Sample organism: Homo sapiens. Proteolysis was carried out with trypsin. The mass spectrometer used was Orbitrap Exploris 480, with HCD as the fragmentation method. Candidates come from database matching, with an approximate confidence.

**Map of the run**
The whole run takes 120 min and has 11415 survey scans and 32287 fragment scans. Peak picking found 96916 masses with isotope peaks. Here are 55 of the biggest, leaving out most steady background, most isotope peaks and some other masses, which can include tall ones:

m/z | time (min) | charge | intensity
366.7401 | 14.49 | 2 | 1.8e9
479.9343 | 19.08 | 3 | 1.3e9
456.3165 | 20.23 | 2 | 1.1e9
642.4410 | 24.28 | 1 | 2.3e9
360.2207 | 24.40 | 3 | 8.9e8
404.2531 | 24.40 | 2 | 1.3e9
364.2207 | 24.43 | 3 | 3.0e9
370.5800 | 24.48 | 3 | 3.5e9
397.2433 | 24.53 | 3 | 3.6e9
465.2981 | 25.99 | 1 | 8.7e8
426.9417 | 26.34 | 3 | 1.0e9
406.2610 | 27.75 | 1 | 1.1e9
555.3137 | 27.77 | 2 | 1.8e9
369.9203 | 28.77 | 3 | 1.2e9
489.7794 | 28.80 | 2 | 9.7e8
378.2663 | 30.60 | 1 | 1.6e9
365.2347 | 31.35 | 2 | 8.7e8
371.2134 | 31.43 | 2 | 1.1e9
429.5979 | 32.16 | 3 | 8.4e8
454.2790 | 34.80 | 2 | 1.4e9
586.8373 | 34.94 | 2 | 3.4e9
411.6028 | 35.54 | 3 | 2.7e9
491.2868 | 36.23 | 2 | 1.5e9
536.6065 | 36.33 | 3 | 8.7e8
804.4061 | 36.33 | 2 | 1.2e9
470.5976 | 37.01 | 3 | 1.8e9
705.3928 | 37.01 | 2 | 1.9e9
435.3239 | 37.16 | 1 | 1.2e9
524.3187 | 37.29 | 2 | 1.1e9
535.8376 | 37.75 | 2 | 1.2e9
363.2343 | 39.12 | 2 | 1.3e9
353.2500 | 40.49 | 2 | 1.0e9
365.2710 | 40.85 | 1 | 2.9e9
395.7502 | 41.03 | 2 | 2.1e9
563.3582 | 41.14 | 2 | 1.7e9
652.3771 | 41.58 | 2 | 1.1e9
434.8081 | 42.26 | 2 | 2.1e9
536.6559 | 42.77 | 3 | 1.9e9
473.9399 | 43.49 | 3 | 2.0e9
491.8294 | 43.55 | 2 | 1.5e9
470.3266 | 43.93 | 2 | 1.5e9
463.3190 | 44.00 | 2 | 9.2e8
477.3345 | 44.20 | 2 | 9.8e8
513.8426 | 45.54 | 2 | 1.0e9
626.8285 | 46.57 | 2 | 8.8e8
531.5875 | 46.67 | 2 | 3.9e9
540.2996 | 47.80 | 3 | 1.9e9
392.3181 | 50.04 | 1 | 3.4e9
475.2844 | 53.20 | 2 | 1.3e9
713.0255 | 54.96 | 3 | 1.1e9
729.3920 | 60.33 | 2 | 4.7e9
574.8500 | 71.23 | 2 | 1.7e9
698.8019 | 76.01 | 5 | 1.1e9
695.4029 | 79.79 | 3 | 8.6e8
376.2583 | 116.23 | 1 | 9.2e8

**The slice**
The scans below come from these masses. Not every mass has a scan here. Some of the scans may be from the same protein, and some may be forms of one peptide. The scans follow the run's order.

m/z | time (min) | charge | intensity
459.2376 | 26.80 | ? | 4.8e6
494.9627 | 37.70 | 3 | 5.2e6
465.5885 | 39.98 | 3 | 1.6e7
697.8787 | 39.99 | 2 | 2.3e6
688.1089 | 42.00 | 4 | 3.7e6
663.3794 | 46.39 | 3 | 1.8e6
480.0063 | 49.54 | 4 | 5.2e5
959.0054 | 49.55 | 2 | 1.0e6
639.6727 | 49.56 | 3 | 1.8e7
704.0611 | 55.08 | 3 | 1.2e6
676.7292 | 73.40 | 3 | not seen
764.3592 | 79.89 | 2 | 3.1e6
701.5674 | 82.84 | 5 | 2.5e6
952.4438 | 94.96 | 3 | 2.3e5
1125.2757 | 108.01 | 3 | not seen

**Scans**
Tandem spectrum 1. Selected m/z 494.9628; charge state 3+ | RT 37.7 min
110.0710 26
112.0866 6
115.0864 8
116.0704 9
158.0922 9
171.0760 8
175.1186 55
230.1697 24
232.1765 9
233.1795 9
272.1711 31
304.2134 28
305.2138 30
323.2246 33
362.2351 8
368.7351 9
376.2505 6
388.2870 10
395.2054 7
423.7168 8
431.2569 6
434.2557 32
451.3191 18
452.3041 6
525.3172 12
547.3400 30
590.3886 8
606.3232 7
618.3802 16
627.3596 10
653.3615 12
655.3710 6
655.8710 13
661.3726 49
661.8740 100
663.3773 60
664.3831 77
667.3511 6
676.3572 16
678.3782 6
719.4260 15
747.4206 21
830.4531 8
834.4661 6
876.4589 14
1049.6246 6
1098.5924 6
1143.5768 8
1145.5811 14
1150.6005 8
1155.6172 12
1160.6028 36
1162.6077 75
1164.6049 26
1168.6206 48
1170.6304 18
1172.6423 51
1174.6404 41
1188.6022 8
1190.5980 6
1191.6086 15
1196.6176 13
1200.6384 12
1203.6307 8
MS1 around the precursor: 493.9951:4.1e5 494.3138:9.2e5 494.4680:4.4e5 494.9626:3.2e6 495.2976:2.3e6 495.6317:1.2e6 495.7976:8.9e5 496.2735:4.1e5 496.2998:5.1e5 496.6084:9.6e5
Match: [+304.2071]-ELAEEK[+304.2071]R
Assignment confidence: 98%
Protein: Ferritin light chain (FTL, P02792)
Interpreted peaks: immonium R-17 = 112.0866, y(1)-17 = 158.0922, y(1) = 175.1186, y(2)^2+ = 304.2134, cleaved tag = 305.2138, y(3)^2+ = 368.7351, b(1) = 434.2557, y(6)^2+ = 525.3172, b(2) = 547.3400, b(3) = 618.3802, a(4) = 719.4260, b(4) = 747.4206, b(5) = 876.4589, y(6) = 1049.6246

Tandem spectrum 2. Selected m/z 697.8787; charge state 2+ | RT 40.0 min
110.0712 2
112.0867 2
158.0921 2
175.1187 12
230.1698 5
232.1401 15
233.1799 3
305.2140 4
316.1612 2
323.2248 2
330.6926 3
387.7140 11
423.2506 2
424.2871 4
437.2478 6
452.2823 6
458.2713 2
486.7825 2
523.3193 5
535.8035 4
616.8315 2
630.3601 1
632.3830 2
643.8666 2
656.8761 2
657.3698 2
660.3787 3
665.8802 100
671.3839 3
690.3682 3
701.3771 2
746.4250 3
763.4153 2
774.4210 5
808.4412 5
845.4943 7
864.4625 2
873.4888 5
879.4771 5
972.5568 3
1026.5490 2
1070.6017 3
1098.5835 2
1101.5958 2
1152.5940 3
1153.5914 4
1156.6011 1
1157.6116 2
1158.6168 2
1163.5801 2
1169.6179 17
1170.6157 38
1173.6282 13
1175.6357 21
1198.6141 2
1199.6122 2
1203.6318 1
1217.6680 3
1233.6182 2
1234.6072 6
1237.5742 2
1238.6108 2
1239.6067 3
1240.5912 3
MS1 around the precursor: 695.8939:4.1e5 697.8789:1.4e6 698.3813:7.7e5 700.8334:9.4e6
Match: [+304.2071]-FAHNVVTM[+15.9949]R
Assignment confidence: 99%
Protein: Inter-alpha-trypsin inhibitor heavy chain H3 (ITIH3, Q06033)
Interpreted peaks: immonium H = 110.0712, immonium R-17 = 112.0867, y(1)-17 = 158.0921, y(1) = 175.1187, cleaved tag = 305.2140, b(4)^2+ = 387.7140, a(1) = 424.2871, b(5)^2+ = 437.2478, b(1) = 452.2823, y(4)-64 = 458.2713, b(6)^2+ = 486.7825, b(2) = 523.3193, a(3) = 632.3830, b(3) = 660.3787, precursor-64^2+ = 665.8802, y(6)-64 = 671.3839, a(4) = 746.4250, b(4) = 774.4210, y(7)-64 = 808.4412, a(5) = 845.4943, b(5) = 873.4888, y(8)-64 = 879.4771, b(6) = 972.5568

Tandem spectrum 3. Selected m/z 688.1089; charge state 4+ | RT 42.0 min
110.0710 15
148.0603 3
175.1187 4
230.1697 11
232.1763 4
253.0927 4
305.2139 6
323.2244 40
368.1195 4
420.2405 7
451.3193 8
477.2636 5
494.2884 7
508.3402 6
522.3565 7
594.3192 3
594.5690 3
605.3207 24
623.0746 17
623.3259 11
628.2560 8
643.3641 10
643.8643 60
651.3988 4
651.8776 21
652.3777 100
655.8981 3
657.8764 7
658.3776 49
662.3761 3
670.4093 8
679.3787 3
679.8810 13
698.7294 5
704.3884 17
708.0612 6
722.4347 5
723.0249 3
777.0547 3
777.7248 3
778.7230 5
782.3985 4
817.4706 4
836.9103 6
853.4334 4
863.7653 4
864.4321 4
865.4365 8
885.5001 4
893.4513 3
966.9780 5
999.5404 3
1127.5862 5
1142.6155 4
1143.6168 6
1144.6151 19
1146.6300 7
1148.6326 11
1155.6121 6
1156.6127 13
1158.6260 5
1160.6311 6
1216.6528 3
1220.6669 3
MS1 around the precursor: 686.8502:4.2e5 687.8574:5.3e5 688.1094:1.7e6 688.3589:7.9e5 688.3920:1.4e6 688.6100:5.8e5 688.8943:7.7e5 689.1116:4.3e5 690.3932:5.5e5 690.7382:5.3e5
Match: unassigned

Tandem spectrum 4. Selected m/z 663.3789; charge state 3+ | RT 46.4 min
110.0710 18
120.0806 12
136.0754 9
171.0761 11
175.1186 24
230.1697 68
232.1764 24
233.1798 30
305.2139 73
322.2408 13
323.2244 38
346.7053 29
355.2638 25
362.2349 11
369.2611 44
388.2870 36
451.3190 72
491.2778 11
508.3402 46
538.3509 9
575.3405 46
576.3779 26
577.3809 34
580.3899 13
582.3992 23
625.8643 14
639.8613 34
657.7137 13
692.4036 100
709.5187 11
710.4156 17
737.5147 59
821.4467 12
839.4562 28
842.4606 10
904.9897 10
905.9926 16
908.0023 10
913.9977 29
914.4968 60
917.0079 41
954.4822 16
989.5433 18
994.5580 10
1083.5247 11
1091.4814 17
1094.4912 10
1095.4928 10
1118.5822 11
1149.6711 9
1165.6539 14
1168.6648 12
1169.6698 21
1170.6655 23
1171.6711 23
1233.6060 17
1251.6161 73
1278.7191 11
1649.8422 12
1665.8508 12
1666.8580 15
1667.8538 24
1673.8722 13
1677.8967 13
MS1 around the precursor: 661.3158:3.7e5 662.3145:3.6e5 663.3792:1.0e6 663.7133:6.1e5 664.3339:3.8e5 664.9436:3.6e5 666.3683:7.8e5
Match: [+304.2071]-K[+304.2071]PAEDEW[+15.9949]GK[+304.2071]
Assignment confidence: 90%
Protein: Ferritin light chain (FTL, P02792)
Interpreted peaks: cleaved tag = 305.2139, b(1)^2+ = 369.2611, y(1) = 451.3190, y(2) = 508.3402, b(5)^2+ = 575.3405, b(6)^2+ = 639.8613, y(3)-18 = 692.4036, a(1) = 709.5187, y(3) = 710.4156, b(1) = 737.5147, y(4)-18 = 821.4467, y(4) = 839.4562, y(5) = 954.4822, precursor^2+ = 994.5580, y(6) = 1083.5247, b(5) = 1149.6711, y(8)-18 = 1233.6060, y(8) = 1251.6161, b(6) = 1278.7191

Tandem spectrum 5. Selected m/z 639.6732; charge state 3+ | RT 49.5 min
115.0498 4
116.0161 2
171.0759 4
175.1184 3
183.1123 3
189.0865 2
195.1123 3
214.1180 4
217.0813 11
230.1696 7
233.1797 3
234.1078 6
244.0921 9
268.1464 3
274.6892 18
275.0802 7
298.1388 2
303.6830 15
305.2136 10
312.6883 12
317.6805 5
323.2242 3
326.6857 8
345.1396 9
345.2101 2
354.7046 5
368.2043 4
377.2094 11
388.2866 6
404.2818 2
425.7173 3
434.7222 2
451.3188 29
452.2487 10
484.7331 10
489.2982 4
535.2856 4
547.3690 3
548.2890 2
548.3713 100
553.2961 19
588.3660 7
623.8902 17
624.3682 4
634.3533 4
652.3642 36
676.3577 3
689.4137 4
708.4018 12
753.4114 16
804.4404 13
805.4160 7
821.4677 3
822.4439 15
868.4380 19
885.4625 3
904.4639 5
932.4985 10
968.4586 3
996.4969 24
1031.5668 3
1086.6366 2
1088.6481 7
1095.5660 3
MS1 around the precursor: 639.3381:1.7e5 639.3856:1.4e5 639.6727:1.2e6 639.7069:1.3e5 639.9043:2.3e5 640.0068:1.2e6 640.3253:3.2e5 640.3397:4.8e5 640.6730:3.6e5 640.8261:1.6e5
Match: [+304.2071]-M[+15.9949]TVTDQVNC[+57.0215]PK[+304.2071]
Assignment confidence: 99%
Protein: Apolipoprotein D (APOD, P05090)
Interpreted peaks: internal TD-28 = 189.0865, internal VN = 214.1180, internal TD = 217.0813, internal DQ = 244.0921, y(2)^2+ = 274.6892, internal NC[+57.0215] = 275.0802, cleaved tag = 305.2136, internal TDQ = 345.1396, y(3)^2+ = 354.7046, y(1) = 451.3188, b(1) = 452.2487, b(2)-64 = 489.2982, b(2)-18 = 535.2856, y(2) = 548.3713, b(2) = 553.2961, b(3)-64 = 588.3660, a(3) = 624.3682, b(3)-18 = 634.3533, b(3) = 652.3642, b(4)-64 = 689.4137, y(3) = 708.4018, b(4) = 753.4114, b(5)-64 = 804.4404, y(4)-17 = 805.4160, y(4) = 822.4439, b(5) = 868.4380, b(6)-64 = 932.4985, b(6) = 996.4969, b(7)-64 = 1031.5668, b(7) = 1095.5660

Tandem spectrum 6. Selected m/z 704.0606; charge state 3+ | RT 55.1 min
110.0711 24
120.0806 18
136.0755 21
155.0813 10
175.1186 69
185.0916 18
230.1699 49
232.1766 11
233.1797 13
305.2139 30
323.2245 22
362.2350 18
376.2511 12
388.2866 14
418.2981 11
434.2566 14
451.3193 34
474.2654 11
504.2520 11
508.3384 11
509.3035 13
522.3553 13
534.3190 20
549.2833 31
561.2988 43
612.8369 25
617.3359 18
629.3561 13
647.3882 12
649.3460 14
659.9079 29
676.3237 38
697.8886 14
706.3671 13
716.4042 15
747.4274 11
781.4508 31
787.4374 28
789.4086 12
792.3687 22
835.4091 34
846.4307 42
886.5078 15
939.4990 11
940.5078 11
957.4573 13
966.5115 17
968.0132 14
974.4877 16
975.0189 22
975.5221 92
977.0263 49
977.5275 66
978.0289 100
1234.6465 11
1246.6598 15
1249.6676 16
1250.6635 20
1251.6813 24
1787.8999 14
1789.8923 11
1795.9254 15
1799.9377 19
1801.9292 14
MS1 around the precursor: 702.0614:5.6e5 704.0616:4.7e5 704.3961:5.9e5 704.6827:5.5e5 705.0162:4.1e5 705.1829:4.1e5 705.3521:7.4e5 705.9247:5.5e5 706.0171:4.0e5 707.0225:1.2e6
Match: [+304.2071]-EDQDK[+304.2071]VAVLSQNR
Assignment confidence: 99%
Protein: Acetyl-CoA acetyltransferase, cytosolic (ACAT2, Q9BWD1)
Interpreted peaks: y(1) = 175.1186, cleaved tag = 305.2139, b(1) = 434.2566, y(4) = 504.2520, b(2) = 549.2833, b(5)^2+ = 612.8369, y(5) = 617.3359, a(3) = 649.3460, y(9)^2+ = 659.9079, b(7)^2+ = 697.8886, y(6) = 716.4042, b(8)^2+ = 747.4274, y(11)^2+ = 781.4508, y(7) = 787.4374, b(4) = 792.3687, y(8) = 886.5078

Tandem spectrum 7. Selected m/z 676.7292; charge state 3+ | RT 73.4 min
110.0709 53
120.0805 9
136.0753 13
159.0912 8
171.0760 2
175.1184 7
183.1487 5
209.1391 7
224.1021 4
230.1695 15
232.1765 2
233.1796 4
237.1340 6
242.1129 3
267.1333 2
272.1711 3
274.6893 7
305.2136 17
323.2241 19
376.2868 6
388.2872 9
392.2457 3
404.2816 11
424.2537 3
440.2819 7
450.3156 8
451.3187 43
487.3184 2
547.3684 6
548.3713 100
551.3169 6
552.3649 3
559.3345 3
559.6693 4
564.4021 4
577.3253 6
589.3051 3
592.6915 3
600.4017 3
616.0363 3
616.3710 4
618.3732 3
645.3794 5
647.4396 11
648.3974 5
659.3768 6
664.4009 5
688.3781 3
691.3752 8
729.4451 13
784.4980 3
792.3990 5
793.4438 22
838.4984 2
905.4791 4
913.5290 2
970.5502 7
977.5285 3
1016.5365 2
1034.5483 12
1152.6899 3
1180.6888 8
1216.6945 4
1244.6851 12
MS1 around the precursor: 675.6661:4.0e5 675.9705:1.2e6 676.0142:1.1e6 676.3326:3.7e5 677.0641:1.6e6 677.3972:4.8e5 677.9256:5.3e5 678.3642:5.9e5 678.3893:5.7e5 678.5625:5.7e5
Match: [+304.2071]-VM[+15.9949]IEPSGPIHVPK[+304.2071]
Assignment confidence: 99%
Protein: Nephronectin (NPNT, Q6UXI9)
Interpreted peaks: immonium H = 110.0709, internal HV-28 = 209.1391, internal PSG-18 = 224.1021, internal HV = 237.1340, internal PSG = 242.1129, y(2)^2+ = 274.6893, cleaved tag = 305.2136, a(1) = 376.2868, b(1) = 404.2816, y(1) = 451.3187, b(2)-64 = 487.3184, y(2) = 548.3713, b(2) = 551.3169, internal PSGPIH = 589.3051, b(3)-64 = 600.4017, y(9)^2+ = 618.3732, y(3) = 647.4396, b(3) = 664.4009, b(10)^2+ = 691.3752, b(4)-64 = 729.4451, y(4) = 784.4980, b(4) = 793.4438, b(6)-64 = 913.5290, b(7)-64 = 970.5502, b(6) = 977.5285, b(7)-18 = 1016.5365, b(7) = 1034.5483, b(9)-64 = 1180.6888, a(9) = 1216.6945, b(9) = 1244.6851

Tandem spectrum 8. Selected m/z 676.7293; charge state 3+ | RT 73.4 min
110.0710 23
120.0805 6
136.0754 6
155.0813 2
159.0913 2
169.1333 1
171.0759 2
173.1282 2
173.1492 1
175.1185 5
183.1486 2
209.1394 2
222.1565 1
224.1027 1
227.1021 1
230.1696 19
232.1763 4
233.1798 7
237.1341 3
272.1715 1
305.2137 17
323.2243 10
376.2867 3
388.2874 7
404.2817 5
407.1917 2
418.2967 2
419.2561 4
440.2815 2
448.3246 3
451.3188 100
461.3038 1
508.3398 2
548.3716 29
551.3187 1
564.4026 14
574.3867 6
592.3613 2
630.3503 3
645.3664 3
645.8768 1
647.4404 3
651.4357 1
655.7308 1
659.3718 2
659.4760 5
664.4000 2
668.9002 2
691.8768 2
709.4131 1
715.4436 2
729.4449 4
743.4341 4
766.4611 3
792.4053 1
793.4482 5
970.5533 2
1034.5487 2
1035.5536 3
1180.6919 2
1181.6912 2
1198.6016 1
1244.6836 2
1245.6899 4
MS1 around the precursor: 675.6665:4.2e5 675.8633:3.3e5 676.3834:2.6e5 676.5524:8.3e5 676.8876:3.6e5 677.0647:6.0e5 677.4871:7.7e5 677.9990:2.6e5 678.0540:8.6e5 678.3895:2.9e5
The same precursor as scan 7 and at about the same time. Recurring here: that scan's b(2), b(3), b(4), b(7), b(9), y(1), y(2) and y(3).
Match: [+304.2071]-VM[+15.9949]IEPSGPIHVPK[+304.2071]
Assignment confidence: 99%
Protein: Nephronectin (NPNT, Q6UXI9)
Interpreted peaks: immonium H = 110.0710, internal GP = 155.0813, internal HV-28 = 209.1394, internal EP = 227.1021, internal HV = 237.1341, cleaved tag = 305.2137, a(1) = 376.2867, b(1) = 404.2817, y(1) = 451.3188, y(2) = 548.3716, b(2) = 551.3187, y(3) = 647.4404, b(3) = 664.4000, b(4)-64 = 729.4449, b(4) = 793.4482, b(7)-64 = 970.5533, b(7) = 1034.5487, b(7) isotope = 1035.5536, b(9)-64 = 1180.6919, b(9)-64 isotope = 1181.6912, b(9) = 1244.6836

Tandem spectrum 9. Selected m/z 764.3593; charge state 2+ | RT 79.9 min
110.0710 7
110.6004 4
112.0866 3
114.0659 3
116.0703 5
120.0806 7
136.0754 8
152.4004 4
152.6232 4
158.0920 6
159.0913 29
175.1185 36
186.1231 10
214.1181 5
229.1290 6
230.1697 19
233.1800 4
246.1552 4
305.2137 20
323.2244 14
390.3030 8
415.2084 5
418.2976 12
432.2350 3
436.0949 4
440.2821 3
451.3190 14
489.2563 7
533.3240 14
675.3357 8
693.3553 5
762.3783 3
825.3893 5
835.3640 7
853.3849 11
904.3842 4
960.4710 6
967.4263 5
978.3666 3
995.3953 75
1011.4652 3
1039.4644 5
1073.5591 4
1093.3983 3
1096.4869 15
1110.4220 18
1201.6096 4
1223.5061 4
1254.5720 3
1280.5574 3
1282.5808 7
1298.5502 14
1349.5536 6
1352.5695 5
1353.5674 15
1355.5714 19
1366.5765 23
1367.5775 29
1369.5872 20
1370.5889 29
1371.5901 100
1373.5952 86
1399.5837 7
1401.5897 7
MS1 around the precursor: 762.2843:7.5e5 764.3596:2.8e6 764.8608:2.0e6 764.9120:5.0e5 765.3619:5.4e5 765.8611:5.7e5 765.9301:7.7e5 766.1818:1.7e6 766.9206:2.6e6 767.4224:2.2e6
Match: [+304.2071]-IDC[+57.0215]C[+57.0215]WGWAR
Assignment confidence: 99%
Protein: Nephronectin (NPNT, Q6UXI9)
Interpreted peaks: immonium R-17 = 112.0866, y(1)-17 = 158.0920, immonium W = 159.0913, y(1) = 175.1185, y(2)-17 = 229.1290, y(2) = 246.1552, cleaved tag = 305.2137, a(1) = 390.3030, y(3)-17 = 415.2084, b(1) = 418.2976, y(3) = 432.2350, internal DC[+57.0215]C[+57.0215] = 436.0949, y(4) = 489.2563, b(2) = 533.3240, y(5) = 675.3357, b(3) = 693.3553, a(4) = 825.3893, y(6) = 835.3640, b(4) = 853.3849, y(7)-17 = 978.3666, y(7) = 995.3953, a(5) = 1011.4652, b(5) = 1039.4644, y(8)-17 = 1093.3983, b(6) = 1096.4869, y(8) = 1110.4220

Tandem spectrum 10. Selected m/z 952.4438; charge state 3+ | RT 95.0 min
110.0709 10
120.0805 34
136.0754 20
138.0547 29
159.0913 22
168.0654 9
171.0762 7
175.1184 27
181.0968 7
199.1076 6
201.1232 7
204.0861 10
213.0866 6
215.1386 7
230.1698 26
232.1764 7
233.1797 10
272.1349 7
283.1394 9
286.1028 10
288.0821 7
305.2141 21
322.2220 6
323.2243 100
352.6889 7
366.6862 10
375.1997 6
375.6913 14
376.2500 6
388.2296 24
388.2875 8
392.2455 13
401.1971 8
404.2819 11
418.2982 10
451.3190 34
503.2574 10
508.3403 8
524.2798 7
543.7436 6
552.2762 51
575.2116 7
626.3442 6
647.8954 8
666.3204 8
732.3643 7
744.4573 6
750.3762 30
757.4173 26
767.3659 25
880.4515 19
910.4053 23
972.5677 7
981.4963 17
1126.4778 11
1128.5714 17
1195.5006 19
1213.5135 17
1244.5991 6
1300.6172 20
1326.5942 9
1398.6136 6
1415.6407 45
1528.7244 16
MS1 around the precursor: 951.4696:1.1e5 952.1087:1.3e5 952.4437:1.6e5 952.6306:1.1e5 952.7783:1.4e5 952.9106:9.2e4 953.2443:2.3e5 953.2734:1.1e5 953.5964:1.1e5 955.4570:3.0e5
Match: [+304.2071]-SC[+57.0215]PTC[+57.0215]TDSLLN[+0.9840]GDFTITYDVNR isolated at M+1
Assignment confidence: 90%
Protein: Inter-alpha-trypsin inhibitor heavy chain H3 (ITIH3, Q06033)
Interpreted peaks: immonium F = 120.0805, immonium Y = 136.0754, y(1) = 175.1184, internal PT-18 = 181.0968, internal PT = 199.1076, internal SL = 201.1232, internal TI = 215.1386, y(2)-17 = 272.1349, internal N[+0.9840]GD = 288.0821, cleaved tag = 305.2141, y(3) = 388.2296, b(1) = 392.2455, y(4) = 503.2574, a(2) = 524.2798, b(2) = 552.2762, internal PTC[+57.0215]TD = 575.2116, y(5) = 666.3204, b(4)-18 = 732.3643, b(4) = 750.3762, y(6) = 767.3659, y(7) = 880.4515, b(5) = 910.4053, y(8) = 981.4963, b(7) = 1126.4778, y(9) = 1128.5714, b(8)-18 = 1195.5006, b(8) = 1213.5135, y(11) = 1300.6172, b(9) = 1326.5942, y(12)-17 = 1398.6136, y(12) = 1415.6407, y(13) = 1528.7244

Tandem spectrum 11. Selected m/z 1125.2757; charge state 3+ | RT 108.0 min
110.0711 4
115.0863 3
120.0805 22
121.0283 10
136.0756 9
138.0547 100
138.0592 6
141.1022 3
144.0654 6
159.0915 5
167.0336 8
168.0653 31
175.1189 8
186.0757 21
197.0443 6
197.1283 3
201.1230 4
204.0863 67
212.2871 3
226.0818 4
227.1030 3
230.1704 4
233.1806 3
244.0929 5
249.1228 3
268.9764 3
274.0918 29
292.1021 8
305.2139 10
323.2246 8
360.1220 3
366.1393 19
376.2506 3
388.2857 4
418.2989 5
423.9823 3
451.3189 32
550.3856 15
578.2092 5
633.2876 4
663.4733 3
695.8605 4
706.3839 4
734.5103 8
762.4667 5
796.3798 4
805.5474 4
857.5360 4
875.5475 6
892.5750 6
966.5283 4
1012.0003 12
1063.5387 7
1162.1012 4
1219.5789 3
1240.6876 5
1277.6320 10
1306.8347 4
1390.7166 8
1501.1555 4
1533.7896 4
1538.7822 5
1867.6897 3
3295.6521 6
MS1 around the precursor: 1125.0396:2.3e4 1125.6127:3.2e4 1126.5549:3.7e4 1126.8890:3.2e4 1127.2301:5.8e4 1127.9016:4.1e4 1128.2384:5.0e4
Match: [+304.2071]-AGWSLEDVDIFEINEAFAAVSAAIVK[+304.2071]
Assignment confidence: 90%
Protein: Acetyl-CoA acetyltransferase, cytosolic (ACAT2, Q9BWD1)
Interpreted peaks: immonium F = 120.0805, immonium W = 159.0915, cleaved tag = 305.2139, b(1) = 376.2506, y(1) = 451.3189, y(2) = 550.3856, y(3) = 663.4733, b(4) = 706.3839, y(4) = 734.5103, y(5) = 805.5474, y(6)-17 = 875.5475, y(6) = 892.5750, b(7) = 1063.5387, b(9) = 1277.6320, b(10) = 1390.7166

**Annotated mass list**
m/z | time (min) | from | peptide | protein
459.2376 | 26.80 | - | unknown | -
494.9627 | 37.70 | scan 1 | [+304.2071]-ELAEEK[+304.2071]R | FTL
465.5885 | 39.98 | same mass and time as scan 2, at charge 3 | [+304.2071]-FAHNVVTM[+15.9949]R | ITIH3
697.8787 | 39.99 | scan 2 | [+304.2071]-FAHNVVTM[+15.9949]R | ITIH3
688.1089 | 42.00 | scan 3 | unknown | -
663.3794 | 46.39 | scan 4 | [+304.2071]-K[+304.2071]PAEDEW[+15.9949]GK[+304.2071] | FTL
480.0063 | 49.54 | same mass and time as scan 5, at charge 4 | [+304.2071]-M[+15.9949]TVTDQVNC[+57.0215]PK[+304.2071] | APOD
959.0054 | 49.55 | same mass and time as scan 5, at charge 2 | [+304.2071]-M[+15.9949]TVTDQVNC[+57.0215]PK[+304.2071] | APOD
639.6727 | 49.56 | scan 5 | [+304.2071]-M[+15.9949]TVTDQVNC[+57.0215]PK[+304.2071] | APOD
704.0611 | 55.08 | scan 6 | [+304.2071]-EDQDK[+304.2071]VAVLSQNR | ACAT2
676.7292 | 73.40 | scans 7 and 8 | [+304.2071]-VM[+15.9949]IEPSGPIHVPK[+304.2071] | NPNT
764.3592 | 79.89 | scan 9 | [+304.2071]-IDC[+57.0215]C[+57.0215]WGWAR | NPNT
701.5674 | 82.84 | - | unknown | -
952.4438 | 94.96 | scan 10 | [+304.2071]-SC[+57.0215]PTC[+57.0215]TDSLLN[+0.9840]GDFTITYDVNR isolated at M+1 | ITIH3
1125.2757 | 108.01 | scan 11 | [+304.2071]-AGWSLEDVDIFEINEAFAAVSAAIVK[+304.2071] | ACAT2

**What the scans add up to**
- Scans 1 and 4: 2 peptides of Ferritin light chain (FTL, P02792). These scans cover residues 54-60 and 84-92 of its 175 residues.
- Scans 2 and 10: 2 peptides of Inter-alpha-trypsin inhibitor heavy chain H3 (ITIH3, Q06033). These scans cover residues 58-66 and 235-256 of its 890 residues.
- Scans 6 and 11: 2 peptides of Acetyl-CoA acetyltransferase, cytosolic (ACAT2, Q9BWD1). These scans cover residues 176-188 and 308-333 of its 397 residues.
- Scans 7, 8 and 9: 2 peptides of Nephronectin (NPNT, Q6UXI9). These scans cover residues 42-50 and 259-271 of its 565 residues.